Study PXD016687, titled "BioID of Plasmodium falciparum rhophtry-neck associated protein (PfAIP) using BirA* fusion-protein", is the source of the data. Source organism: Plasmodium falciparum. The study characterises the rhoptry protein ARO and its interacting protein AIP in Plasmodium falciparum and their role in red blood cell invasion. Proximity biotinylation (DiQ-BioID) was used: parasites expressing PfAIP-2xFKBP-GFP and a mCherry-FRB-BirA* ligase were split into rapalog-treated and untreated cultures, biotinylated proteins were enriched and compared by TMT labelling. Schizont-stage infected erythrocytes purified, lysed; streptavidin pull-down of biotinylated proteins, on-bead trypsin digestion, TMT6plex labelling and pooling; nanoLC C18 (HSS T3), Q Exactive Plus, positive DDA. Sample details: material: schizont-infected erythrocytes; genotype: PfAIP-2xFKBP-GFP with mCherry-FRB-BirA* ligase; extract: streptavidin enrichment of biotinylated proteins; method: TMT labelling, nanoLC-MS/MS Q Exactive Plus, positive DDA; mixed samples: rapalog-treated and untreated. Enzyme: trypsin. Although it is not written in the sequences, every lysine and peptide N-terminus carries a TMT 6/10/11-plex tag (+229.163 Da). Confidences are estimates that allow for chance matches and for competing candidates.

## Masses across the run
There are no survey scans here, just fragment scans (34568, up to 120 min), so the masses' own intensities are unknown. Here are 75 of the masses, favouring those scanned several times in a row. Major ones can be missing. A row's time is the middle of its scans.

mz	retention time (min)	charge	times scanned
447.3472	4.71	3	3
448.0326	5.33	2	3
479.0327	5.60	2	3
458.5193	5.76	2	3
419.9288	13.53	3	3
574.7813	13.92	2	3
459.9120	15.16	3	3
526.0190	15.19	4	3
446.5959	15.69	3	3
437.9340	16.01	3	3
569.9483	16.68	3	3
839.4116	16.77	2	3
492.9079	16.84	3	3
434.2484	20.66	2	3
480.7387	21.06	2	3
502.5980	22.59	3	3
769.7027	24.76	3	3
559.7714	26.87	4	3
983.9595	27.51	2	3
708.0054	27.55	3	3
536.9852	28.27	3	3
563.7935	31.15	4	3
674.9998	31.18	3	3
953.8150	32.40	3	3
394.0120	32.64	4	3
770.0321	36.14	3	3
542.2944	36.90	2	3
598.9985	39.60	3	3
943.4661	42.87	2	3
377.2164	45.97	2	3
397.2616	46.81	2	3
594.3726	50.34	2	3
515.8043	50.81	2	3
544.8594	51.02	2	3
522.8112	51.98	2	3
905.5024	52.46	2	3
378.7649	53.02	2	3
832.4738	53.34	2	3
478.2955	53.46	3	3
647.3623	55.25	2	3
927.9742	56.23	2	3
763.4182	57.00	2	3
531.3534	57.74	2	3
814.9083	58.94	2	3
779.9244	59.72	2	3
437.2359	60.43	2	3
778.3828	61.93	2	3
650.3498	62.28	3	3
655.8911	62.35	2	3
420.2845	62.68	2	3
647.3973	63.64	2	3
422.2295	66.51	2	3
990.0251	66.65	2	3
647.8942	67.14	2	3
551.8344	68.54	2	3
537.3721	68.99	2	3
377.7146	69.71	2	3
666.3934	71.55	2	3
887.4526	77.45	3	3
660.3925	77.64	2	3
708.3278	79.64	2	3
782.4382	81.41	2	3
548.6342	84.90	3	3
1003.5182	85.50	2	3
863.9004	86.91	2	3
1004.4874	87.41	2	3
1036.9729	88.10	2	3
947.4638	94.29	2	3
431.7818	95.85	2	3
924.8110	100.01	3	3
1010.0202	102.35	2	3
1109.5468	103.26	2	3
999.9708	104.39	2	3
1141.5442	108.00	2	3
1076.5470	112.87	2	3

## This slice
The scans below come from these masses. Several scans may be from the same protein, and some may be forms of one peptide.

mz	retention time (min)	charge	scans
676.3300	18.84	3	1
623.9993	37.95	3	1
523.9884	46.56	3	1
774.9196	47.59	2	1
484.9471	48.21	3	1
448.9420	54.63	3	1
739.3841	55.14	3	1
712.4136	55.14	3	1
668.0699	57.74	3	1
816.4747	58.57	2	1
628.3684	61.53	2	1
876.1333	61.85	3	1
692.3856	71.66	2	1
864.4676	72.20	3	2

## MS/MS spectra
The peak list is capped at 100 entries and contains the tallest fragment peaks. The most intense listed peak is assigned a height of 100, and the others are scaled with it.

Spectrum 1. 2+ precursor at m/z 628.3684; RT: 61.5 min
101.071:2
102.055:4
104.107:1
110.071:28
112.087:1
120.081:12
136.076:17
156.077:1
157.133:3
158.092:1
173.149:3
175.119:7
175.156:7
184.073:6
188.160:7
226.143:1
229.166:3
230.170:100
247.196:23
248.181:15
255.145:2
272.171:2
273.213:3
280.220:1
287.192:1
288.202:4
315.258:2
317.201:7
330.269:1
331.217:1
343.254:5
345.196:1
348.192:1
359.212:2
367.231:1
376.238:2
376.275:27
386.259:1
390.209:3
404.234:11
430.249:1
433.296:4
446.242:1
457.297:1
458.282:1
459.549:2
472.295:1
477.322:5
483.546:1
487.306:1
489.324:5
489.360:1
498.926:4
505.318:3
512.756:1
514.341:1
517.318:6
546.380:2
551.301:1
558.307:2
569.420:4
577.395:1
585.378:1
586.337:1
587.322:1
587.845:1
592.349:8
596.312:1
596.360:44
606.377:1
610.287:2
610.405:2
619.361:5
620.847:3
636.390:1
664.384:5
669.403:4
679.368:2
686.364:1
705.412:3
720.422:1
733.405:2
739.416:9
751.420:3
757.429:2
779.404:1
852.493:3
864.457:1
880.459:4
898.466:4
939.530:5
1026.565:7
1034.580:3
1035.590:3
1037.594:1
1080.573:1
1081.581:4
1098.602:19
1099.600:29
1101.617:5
Ion assignments: 376.28 y_1; 505.32 y_2; 592.35 y_3; 739.42 y_4; 852.49 y_5; 939.53 y_6; 317.20 b_1; 404.23 b_2; 517.32 b_3; 664.38 b_4; 751.42 b_5; 880.46 b_6; 487.31 y_2-H2O; 733.41 b_5-H2O; 376.24 a_2; 489.32 a_3; 636.39 a_4; 619.36 precursor-H2O++; 348.19 SIF internal; 102.06 immonium E; 120.08 immonium F; 230.17 intact tag
Proposed peptide: SSIFSEK
Probability correct: 0.99
Not ruled out: none in contention

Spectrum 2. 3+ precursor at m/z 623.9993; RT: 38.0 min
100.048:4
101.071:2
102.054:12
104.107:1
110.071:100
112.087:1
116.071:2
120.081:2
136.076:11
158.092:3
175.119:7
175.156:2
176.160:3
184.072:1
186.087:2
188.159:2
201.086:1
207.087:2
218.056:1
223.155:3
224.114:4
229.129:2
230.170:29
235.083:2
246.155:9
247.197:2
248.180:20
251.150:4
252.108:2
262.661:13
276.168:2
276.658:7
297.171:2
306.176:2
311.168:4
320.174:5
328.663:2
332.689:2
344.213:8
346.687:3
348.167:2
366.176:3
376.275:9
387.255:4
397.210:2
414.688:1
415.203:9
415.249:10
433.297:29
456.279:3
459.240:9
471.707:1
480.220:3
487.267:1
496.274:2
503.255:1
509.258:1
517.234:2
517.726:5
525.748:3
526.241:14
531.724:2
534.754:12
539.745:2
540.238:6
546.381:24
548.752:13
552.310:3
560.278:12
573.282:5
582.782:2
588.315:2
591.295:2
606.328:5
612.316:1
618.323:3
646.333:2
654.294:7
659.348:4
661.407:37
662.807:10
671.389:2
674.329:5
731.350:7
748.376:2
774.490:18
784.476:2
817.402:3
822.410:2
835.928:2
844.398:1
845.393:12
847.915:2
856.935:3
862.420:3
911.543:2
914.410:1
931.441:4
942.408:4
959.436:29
Ion assignments: 376.28 y_1; 433.30 y_2; 546.38 y_3; 661.41 y_4; 774.49 y_5; 911.54 y_6; 456.28 y_6++; 344.21 b_1; 459.24 b_2; 573.28 b_3; 674.33 b_4; 731.35 b_5; 845.39 b_6; 959.44 b_7; 548.75 b_8++; 662.81 b_10++; 942.41 b_7-NH3; 539.75 b_8-H2O++; 540.24 b_8-NH3++; 654.29 b_10-NH3++; 646.33 a_4; 817.40 a_6; 931.44 a_7; 618.32 precursor-NH3+++; 223.16 HL-CO internal; 224.11 NH-CO internal; 251.15 HL internal; 252.11 NH internal; 366.18 HLD internal; 480.22 NHLD internal; 110.07 immonium H; 230.17 intact tag
Proposed peptide: NDNTGNNHLDIGK
Probability correct: 0.99
Not ruled out: none in contention

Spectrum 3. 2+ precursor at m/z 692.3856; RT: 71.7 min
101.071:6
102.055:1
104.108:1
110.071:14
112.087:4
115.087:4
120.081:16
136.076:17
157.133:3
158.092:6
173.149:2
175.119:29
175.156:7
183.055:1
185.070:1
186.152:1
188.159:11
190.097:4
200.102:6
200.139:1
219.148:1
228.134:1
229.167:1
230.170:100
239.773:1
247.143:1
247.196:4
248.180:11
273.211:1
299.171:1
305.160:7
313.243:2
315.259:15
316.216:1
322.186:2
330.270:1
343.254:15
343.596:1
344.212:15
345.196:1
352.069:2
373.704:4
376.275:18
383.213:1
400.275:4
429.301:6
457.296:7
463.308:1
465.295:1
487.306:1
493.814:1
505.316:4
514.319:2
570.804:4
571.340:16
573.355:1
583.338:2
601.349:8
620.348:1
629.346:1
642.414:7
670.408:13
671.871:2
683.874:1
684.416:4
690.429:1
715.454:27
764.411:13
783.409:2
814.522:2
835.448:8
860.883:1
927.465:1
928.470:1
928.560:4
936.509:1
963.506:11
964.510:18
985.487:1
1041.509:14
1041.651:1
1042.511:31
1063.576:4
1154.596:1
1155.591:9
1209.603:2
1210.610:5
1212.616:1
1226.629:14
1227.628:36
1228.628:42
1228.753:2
Ion assignments: 175.12 y_1; 322.19 y_2; 620.35 y_5; 783.41 y_6; 927.47 y_8; 1041.51 y_10; 343.25 b_1; 400.28 b_2; 457.30 b_3; 514.32 b_4; 601.35 b_5; 764.41 b_6; 835.45 b_7; 963.51 b_8; 158.09 y_1-NH3; 305.16 y_2-NH3; 583.34 b_5-H2O; 315.26 a_1; 429.30 a_3; 573.36 a_5; 299.17 AQV internal; 101.07 immonium Q; 112.09 immonium R-NH3; 120.08 immonium F; 136.08 immonium Y; 230.17 intact tag; 928.47 y_8 iso1
Proposed peptide: IGGGSYAQVFR
Probability correct: 0.99
Not ruled out: none in contention

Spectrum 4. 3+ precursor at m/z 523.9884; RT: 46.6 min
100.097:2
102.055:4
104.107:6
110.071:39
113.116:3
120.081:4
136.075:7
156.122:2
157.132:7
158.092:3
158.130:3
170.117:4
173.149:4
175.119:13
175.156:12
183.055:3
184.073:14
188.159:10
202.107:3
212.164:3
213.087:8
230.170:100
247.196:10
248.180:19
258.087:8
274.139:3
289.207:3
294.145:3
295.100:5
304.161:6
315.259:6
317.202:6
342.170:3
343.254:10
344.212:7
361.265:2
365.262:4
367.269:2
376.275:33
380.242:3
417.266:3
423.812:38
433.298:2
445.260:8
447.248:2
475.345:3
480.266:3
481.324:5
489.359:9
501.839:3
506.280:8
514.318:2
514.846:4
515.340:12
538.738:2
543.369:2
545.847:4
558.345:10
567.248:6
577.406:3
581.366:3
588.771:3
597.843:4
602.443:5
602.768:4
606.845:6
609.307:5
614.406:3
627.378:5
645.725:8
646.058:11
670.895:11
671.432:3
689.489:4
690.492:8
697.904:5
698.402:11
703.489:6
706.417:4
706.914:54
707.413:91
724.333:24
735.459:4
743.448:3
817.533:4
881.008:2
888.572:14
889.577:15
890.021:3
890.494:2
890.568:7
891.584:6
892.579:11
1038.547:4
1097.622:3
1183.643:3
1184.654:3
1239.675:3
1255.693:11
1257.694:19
Ion assignments: 376.28 y_1; 367.27 y_2++; 423.81 y_3++; 481.32 y_4++; 545.85 y_5++; 627.38 y_6++; 317.20 b_1; 480.27 b_2; 609.31 b_3; 724.33 b_4; 597.84 b_6++; 289.21 a_1; 102.06 immonium E; 136.08 immonium Y; 230.17 intact tag
Proposed peptide: SYEDIKK
Probability correct: 0.85
Not ruled out: SYEDLKK (prob. 0.10)
Mass alone cannot separate the I and L versions.

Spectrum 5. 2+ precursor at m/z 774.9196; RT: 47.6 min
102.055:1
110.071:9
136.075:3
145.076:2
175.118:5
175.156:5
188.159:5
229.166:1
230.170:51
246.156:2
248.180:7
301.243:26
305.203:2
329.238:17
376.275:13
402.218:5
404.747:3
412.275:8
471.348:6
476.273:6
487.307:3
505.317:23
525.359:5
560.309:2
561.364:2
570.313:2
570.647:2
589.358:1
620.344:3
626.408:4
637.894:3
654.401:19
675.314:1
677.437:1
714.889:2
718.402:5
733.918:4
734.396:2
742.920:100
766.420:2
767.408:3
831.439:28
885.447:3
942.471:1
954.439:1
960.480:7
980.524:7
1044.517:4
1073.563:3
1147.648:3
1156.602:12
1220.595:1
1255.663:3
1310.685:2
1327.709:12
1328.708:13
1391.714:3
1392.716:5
Ion assignments: 376.28 y_1; 505.32 y_2; 620.34 y_3; 831.44 y_5; 960.48 y_6; 1073.56 y_7; 1220.60 y_8; 329.24 b_1; 476.27 b_2; 589.36 b_3; 718.40 b_4; 1044.52 b_7; 487.31 y_2-H2O; 942.47 y_6-H2O; 1156.60 y_8-CH4SO; 412.28 b_2-CH4SO; 525.36 b_3-CH4SO; 654.40 b_4-CH4SO; 980.52 b_7-CH4SO; 301.24 a_1; 561.36 a_3; 742.92 precursor-CH4SO++; 102.06 immonium E; 230.17 intact tag
Proposed peptide: VM[Oxidation]IEPNDEK
Probability correct: 0.99
Not ruled out: none in contention

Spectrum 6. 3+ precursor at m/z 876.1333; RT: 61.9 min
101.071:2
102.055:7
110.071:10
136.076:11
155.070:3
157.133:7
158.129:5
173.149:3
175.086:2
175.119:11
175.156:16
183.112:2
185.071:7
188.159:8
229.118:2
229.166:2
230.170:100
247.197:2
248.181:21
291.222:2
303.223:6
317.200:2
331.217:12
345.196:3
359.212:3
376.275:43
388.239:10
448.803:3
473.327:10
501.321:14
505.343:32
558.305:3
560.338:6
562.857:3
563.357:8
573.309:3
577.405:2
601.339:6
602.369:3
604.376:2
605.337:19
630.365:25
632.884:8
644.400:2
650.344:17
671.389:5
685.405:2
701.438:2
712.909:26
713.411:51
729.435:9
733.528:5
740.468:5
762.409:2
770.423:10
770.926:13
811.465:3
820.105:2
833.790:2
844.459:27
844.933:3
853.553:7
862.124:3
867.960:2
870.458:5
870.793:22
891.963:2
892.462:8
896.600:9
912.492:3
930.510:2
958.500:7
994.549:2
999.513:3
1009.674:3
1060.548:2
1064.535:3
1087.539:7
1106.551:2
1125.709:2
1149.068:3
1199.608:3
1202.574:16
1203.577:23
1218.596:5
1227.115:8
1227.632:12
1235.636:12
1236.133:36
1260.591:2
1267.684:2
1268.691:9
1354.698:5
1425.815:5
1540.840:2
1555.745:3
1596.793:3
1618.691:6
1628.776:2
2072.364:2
Ion assignments: 376.28 y_1; 733.53 y_2; 896.60 y_3; 448.80 y_3++; 1009.67 y_4; 505.34 y_4++; 562.86 y_5++; 712.91 y_8++; 770.42 y_9++; 891.96 y_11++; 331.22 b_1; 388.24 b_2; 501.32 b_3; 630.37 b_4; 729.44 b_5; 844.46 b_6; 958.50 b_7; 1087.54 b_8; 1202.57 b_9; 303.22 a_1; 473.33 a_3; 602.37 a_4; 701.44 a_5; 930.51 a_7; 870.46 precursor-NH3+++; 102.06 immonium E; 136.08 immonium Y; 230.17 intact tag; 770.93 y_9++ iso1; 1203.58 b_9 iso1
Proposed peptide: TGIEVDNEN[Deamidated]GNEDIYKK
Probability correct: 0.98
Not ruled out: none in contention

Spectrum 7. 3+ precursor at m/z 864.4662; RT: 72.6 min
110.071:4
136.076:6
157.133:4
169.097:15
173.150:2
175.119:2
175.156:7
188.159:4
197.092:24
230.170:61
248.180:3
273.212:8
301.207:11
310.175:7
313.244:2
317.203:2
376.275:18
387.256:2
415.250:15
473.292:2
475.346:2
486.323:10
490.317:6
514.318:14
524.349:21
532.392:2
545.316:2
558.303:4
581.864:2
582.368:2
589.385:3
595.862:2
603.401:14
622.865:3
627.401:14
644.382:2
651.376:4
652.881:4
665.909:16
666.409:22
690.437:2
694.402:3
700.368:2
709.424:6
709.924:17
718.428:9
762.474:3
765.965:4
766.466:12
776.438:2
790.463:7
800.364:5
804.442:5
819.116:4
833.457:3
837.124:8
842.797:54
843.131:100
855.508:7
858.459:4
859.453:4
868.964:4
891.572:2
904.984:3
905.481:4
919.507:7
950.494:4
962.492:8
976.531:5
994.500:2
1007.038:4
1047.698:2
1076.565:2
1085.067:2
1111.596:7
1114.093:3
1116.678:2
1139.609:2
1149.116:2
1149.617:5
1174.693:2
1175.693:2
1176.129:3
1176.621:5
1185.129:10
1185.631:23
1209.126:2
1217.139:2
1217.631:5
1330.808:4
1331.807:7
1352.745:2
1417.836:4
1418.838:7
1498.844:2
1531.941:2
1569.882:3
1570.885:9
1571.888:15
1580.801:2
Ion assignments: 376.28 y_1; 490.32 y_2; 603.40 y_3; 718.43 y_4; 833.46 y_5; 595.86 y_6++; 652.88 y_7++; 301.21 b_1; 415.25 b_2; 514.32 b_3; 627.40 b_4; 790.46 b_5; 919.51 b_6; 976.53 b_7; 994.50 b_13++; 473.29 y_2-NH3; 273.21 a_1; 387.26 a_2; 486.32 a_3; 762.47 a_5; 842.80 precursor-CH4SO+++; 858.46 precursor-NH3+++; 136.08 immonium Y; 230.17 intact tag; 843.13 precursor-CH4SO+++ iso1
Proposed peptide: ANVLYEGYM[Oxidation]NKDDINK picked at isotope +1
Probability correct: 0.99
Not ruled out: none in contention

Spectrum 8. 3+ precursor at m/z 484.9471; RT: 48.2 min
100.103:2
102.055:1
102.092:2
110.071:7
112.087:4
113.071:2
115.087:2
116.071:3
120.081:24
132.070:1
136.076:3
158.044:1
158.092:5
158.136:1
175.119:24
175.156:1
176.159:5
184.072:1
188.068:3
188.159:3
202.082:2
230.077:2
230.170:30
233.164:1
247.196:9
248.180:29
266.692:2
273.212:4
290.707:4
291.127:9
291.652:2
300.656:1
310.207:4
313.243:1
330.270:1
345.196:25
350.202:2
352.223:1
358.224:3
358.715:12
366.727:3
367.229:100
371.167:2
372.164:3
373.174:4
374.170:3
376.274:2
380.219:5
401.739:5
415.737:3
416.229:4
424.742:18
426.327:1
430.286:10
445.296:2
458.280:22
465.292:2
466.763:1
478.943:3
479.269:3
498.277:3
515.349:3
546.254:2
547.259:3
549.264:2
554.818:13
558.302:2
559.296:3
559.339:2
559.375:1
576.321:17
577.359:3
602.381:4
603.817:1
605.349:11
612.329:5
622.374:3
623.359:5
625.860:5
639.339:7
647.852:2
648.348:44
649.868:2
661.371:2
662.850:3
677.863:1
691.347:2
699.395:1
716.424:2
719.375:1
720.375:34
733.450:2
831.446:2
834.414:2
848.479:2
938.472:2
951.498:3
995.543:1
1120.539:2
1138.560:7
Ion assignments: 175.12 y_1; 266.69 y_2++; 310.21 y_3++; 733.45 y_4; 367.23 y_4++; 848.48 y_5; 424.74 y_5++; 995.54 y_6; 498.28 y_6++; 554.82 y_7++; 345.20 b_1; 458.28 b_2; 605.35 b_3; 720.38 b_4; 834.41 b_5; 158.09 y_1-NH3; 515.35 y_2-NH3; 602.38 y_3-NH3; 716.42 y_4-NH3; 358.22 y_4-H2O++; 358.72 y_4-NH3++; 831.45 y_5-NH3; 415.74 y_5-H2O++; 416.23 y_5-NH3++; 430.29 a_2; 577.36 a_3; 478.94 precursor-H2O+++; 479.27 precursor-NH3+++; 184.07 NS-H2O internal; 202.08 NS internal; 230.08 N[Deamidated]N internal; 445.30 SK internal; 559.34 NSK internal; 112.09 immonium R-NH3; 120.08 immonium F; 230.17 intact tag
Proposed peptide: DIFN[Deamidated]NSKR
Probability correct: 0.99
Not ruled out: none in contention

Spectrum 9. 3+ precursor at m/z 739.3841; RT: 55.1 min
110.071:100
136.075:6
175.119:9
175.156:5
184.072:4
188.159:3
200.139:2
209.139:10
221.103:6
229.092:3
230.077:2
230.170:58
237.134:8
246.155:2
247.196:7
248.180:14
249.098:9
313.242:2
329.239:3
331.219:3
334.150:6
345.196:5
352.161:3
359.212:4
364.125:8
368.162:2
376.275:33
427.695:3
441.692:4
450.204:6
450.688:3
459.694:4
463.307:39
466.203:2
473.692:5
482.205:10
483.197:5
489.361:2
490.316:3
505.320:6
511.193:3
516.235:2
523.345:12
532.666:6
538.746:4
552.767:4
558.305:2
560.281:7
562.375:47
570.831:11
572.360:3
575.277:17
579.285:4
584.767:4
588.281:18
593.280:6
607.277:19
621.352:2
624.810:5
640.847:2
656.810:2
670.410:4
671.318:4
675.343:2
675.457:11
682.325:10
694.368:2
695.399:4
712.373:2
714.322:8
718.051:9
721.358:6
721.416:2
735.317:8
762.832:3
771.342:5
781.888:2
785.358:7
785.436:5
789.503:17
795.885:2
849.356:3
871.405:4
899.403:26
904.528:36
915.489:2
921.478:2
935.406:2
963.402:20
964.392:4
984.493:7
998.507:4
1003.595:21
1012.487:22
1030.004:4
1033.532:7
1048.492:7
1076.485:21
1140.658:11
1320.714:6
Ion assignments: 376.28 y_1; 463.31 y_2; 562.38 y_3; 675.46 y_4; 789.50 y_5; 904.53 y_6; 1003.60 y_7; 1140.66 y_8; 570.83 y_8++; 359.21 b_1; 588.28 b_3; 735.32 b_4; 849.36 b_5; 963.40 b_6; 1076.49 b_7; 607.28 b_8++; 656.81 b_9++; 714.32 b_10++; 771.34 b_11++; 671.32 b_4-CH4SO; 785.36 b_5-CH4SO; 899.40 b_6-CH4SO; 1012.49 b_7-CH4SO; 762.83 b_11-NH3++; 331.22 a_1; 560.28 a_3; 935.41 a_6; 1048.49 a_7; 718.05 precursor-CH4SO+++; 209.14 HV-CO internal; 229.09 NN internal; 230.08 ND internal; 237.13 HV internal; 352.16 HVD internal; 466.20 HVDN internal; 110.07 immonium H; 230.17 intact tag
Proposed peptide: ENDM[Oxidation]NNIHVDNIVSK
Probability correct: 0.99
Not ruled out: none in contention

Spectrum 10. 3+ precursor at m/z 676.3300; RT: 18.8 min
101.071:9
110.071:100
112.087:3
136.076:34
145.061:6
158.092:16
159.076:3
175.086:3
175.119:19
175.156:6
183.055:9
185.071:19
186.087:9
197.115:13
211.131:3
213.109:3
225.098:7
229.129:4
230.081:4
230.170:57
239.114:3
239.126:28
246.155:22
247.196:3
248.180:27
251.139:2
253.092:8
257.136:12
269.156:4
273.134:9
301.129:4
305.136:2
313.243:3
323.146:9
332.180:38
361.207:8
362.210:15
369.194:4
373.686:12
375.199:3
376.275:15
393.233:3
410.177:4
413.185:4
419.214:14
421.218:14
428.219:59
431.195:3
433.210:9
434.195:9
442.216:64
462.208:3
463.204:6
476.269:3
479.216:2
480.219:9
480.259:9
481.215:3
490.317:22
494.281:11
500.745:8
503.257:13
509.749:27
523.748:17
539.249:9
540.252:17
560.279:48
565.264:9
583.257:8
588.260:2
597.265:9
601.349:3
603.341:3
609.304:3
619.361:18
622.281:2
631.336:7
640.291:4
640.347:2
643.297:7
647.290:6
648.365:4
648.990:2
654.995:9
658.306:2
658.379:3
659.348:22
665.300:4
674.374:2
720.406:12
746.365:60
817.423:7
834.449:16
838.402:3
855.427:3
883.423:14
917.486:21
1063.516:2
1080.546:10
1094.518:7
Ion assignments: 376.28 y_1; 490.32 y_2; 619.36 y_3; 720.41 y_4; 834.45 y_5; 393.23 b_1; 494.28 b_2; 631.34 b_3; 746.37 b_4; 373.69 b_4++; 883.42 b_5; 442.22 b_5++; 523.75 b_6++; 597.27 b_7++; 601.35 y_3-H2O; 817.42 y_5-NH3; 917.49 y_6-CH4SO; 1080.55 y_7-CH4SO; 476.27 b_2-H2O; 433.21 b_5-H2O++; 588.26 b_7-H2O++; 603.34 a_3; 855.43 a_5; 655.00 precursor-CH4SO+++; 110.07 immonium H; 136.08 immonium Y; 230.17 intact tag
Proposed peptide: YTHDHYM[Oxidation]NTENK
Probability correct: 0.99
Not ruled out: none in contention

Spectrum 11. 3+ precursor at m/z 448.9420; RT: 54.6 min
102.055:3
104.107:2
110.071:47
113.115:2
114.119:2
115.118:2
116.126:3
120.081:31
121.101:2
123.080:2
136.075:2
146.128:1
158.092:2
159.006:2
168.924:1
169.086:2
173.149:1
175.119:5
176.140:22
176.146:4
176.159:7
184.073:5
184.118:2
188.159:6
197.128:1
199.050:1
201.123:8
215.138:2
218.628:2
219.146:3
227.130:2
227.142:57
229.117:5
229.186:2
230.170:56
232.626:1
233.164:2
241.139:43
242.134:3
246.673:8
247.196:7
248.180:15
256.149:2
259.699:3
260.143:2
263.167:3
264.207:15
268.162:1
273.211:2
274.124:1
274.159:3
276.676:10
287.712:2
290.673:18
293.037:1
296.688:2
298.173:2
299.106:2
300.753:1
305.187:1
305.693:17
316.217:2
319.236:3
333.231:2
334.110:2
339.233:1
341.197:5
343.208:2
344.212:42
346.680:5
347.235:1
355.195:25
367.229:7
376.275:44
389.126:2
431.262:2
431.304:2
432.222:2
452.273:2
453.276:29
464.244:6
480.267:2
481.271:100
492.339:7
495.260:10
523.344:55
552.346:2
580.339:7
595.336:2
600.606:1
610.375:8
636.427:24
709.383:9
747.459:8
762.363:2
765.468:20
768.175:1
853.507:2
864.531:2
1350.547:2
Ion assignments: 376.28 y_1; 523.34 y_2; 636.43 y_3; 765.47 y_4; 864.53 y_5; 344.21 b_1; 481.27 b_2; 241.14 b_2++; 580.34 b_3; 290.67 b_3++; 709.38 b_4; 355.20 b_4++; 747.46 y_4-H2O; 464.24 b_2-NH3; 232.63 b_2-NH3++; 346.68 b_4-NH3++; 316.22 a_1; 453.28 a_2; 552.35 a_3; 201.12 VE-CO internal; 229.12 VE internal; 102.06 immonium E; 110.07 immonium H; 120.08 immonium F; 230.17 intact tag
Proposed peptide: NHVELFK
Probability correct: 0.99
Not ruled out: none in contention

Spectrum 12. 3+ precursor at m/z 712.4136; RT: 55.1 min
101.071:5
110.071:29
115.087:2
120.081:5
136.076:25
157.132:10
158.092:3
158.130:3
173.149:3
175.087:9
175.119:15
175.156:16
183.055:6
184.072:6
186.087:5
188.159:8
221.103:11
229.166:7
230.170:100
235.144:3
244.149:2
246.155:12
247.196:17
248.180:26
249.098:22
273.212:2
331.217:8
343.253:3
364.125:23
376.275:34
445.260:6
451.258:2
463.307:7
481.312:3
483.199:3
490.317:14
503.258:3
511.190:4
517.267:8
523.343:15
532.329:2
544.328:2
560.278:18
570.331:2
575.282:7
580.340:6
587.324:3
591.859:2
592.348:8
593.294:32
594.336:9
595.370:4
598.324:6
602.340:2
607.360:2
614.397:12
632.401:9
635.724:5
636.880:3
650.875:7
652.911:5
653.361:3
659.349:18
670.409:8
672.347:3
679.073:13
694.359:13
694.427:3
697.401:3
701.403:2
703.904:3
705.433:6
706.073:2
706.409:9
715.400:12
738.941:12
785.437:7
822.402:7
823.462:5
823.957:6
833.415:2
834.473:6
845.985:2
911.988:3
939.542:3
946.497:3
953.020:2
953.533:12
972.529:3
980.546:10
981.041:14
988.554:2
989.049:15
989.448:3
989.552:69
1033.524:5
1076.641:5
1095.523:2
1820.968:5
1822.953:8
Ion assignments: 376.28 y_1; 490.32 y_2; 481.31 y_4++; 1076.64 y_5; 595.37 y_6++; 738.94 y_9++; 845.99 y_11++; 602.34 y_12+++; 331.22 b_1; 445.26 b_2; 544.33 b_3; 659.35 b_4; 833.42 b_6; 946.50 b_7; 823.46 b_11++; 706.41 precursor-H2O+++; 230.17 intact tag; 823.96 b_11++ iso1
Proposed peptide: TNVDSSLIN[Deamidated]KNNK
Probability correct: 0.80
Not ruled out: TNVDSSLINKN[Deamidated]NK (prob. 0.10)
Same sequence; the site is what is uncertain.

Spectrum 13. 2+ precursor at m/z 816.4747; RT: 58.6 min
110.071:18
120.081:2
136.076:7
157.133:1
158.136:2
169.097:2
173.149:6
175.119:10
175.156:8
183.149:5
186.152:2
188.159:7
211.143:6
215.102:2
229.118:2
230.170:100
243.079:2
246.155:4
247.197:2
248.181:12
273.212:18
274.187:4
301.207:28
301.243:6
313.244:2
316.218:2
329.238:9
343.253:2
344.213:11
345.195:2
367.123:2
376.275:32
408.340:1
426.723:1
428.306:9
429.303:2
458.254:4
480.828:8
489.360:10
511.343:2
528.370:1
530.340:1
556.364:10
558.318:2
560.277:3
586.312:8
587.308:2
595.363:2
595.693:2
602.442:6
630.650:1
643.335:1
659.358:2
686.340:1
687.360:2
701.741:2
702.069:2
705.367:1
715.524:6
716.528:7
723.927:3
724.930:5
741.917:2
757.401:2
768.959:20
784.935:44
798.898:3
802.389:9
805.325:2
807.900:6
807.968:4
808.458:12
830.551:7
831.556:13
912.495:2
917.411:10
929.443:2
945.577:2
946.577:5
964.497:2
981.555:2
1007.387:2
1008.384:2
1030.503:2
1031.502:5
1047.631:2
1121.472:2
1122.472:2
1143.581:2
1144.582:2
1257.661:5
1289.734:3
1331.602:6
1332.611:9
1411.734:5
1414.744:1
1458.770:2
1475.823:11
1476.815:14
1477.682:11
Ion assignments: 376.28 y_1; 489.36 y_2; 602.44 y_3; 715.52 y_4; 830.55 y_5; 945.58 y_6; 344.21 b_1; 458.25 b_2; 586.31 b_3; 687.36 b_4; 802.39 b_5; 917.41 b_6; 1030.50 b_7; 1143.58 b_8; 316.22 a_1; 558.32 a_3; 230.17 intact tag; 1144.58 b_8 iso1
Proposed peptide: NNQTN[Deamidated]DIIIK
Probability correct: 0.99
Not ruled out: none in contention

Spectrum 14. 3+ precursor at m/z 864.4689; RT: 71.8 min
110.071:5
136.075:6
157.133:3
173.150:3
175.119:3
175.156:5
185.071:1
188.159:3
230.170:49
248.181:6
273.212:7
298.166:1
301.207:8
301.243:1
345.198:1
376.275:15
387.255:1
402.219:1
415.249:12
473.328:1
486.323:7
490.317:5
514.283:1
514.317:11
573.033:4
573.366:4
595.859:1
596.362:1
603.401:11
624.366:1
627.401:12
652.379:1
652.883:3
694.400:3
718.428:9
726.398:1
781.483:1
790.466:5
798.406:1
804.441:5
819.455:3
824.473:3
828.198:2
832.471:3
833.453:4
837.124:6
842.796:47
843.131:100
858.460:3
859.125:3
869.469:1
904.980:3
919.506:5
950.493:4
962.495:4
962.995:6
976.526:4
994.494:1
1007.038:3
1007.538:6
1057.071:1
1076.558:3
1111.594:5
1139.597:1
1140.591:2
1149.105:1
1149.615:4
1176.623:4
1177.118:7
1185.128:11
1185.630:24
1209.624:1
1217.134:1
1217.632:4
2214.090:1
Ion assignments: 376.28 y_1; 490.32 y_2; 603.40 y_3; 718.43 y_4; 833.45 y_5; 595.86 y_6++; 652.88 y_7++; 726.40 y_8++; 301.21 b_1; 415.25 b_2; 514.32 b_3; 627.40 b_4; 790.47 b_5; 919.51 b_6; 976.53 b_7; 1139.60 b_8; 994.49 b_13++; 694.40 y_8-CH4SO++; 273.21 a_1; 387.26 a_2; 486.32 a_3; 1111.59 a_8; 842.80 precursor-CH4SO+++; 858.46 precursor-NH3+++; 136.08 immonium Y; 230.17 intact tag; 596.36 y_6++ iso1; 843.13 precursor-CH4SO+++ iso1; 1140.59 b_8 iso1
Proposed peptide: ANVLYEGYM[Oxidation]NKDDINK picked at isotope +1
Probability correct: 0.99
Not ruled out: none in contention

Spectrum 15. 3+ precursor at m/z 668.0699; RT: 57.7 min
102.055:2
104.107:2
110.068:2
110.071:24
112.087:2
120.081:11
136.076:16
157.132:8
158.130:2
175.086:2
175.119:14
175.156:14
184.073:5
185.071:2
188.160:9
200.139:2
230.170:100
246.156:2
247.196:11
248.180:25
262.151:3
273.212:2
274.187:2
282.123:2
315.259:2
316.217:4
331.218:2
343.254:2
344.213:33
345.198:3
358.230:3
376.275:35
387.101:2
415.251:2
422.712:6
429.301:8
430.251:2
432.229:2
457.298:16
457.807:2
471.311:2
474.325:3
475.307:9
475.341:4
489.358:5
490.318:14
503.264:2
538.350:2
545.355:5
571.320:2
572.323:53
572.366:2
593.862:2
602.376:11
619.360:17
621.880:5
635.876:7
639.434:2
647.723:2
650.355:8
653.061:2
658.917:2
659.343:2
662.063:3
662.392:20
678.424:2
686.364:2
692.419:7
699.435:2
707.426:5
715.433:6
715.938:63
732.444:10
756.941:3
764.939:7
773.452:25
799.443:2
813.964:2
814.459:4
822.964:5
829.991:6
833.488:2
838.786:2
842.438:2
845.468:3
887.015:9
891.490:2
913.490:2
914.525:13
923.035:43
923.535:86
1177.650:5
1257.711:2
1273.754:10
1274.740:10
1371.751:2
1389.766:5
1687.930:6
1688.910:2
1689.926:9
Ion assignments: 376.28 y_1; 490.32 y_2; 619.36 y_3; 732.44 y_4; 545.36 y_5++; 602.38 y_6++; 658.92 y_7++; 715.94 y_8++; 773.45 y_9++; 829.99 y_10++; 344.21 b_1; 457.30 b_2; 572.32 b_3; 686.36 b_4; 799.44 b_5; 913.49 b_6; 635.88 b_7++; 692.42 b_8++; 756.94 b_9++; 813.96 b_10++; 593.86 y_6-NH3++; 707.43 y_8-NH3++; 764.94 y_9-NH3++; 316.22 a_1; 429.30 a_2; 662.06 precursor-H2O+++; 662.39 precursor-NH3+++; 699.44 NINK internal; 102.06 immonium E; 230.17 intact tag
Proposed peptide: NIN[Deamidated]NINKIENK
Probability correct: 0.99
Not ruled out: none in contention

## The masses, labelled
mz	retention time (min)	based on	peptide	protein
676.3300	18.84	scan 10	YTHDHYM[Oxidation]NTENK	AP2 domain transcription factor, putative (C6KSY0)
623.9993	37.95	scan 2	NDNTGNNHLDIGK	Golgi protein 2 (Q8IIC8)
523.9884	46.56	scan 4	SYEDIKK	AP2 domain transcription factor, putative (C6KSY0)
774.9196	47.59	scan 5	VM[Oxidation]IEPNDEK	AP2 domain transcription factor, putative (C6KSY0)
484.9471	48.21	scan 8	DIFN[Deamidated]NSKR	Golgi protein 2 (Q8IIC8)
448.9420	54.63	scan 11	NHVELFK	Golgi protein 2 (Q8IIC8)
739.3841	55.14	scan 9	ENDM[Oxidation]NNIHVDNIVSK	AP2 domain transcription factor, putative (C6KSY0)
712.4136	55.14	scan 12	TNVDSSLIN[Deamidated]KNNK (site uncertain)	AP2 domain transcription factor, putative (C6KSY0)
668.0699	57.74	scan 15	NIN[Deamidated]NINKIENK	AP2 domain transcription factor, putative (C6KSY0)
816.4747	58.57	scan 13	NNQTN[Deamidated]DIIIK	AP2 domain transcription factor, putative (C6KSY0)
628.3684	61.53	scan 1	SSIFSEK	AP2 domain transcription factor, putative (C6KSY0)
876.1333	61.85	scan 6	TGIEVDNEN[Deamidated]GNEDIYKK	AP2 domain transcription factor, putative (C6KSY0)
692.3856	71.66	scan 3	IGGGSYAQVFR	Sexual stage-specific protein kinase (Q8WSL1)
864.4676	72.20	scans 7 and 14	ANVLYEGYM[Oxidation]NKDDINK picked at isotope +1	AP2 domain transcription factor, putative (C6KSY0)

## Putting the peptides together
- Scans 1, 4, 5, 6, 7, 9, 10, 12, 13, 14 and 15: 10 peptides of AP2 domain transcription factor, putative (PF3D7_0613800, C6KSY0). These scans cover residues 937-953, 1072-1080, 1111-1117, 1354-1360, 1696-1711, 3034-3046, 3253-3267, 3307-3318, 3622-3632 and 3746-3755 of its 4109 residues.
- Scans 2, 8 and 11: 3 peptides of Golgi protein 2 (PF3D7_1123500, Q8IIC8). These scans cover residues 83-89, 116-128 and 1045-1052 of its 1336 residues.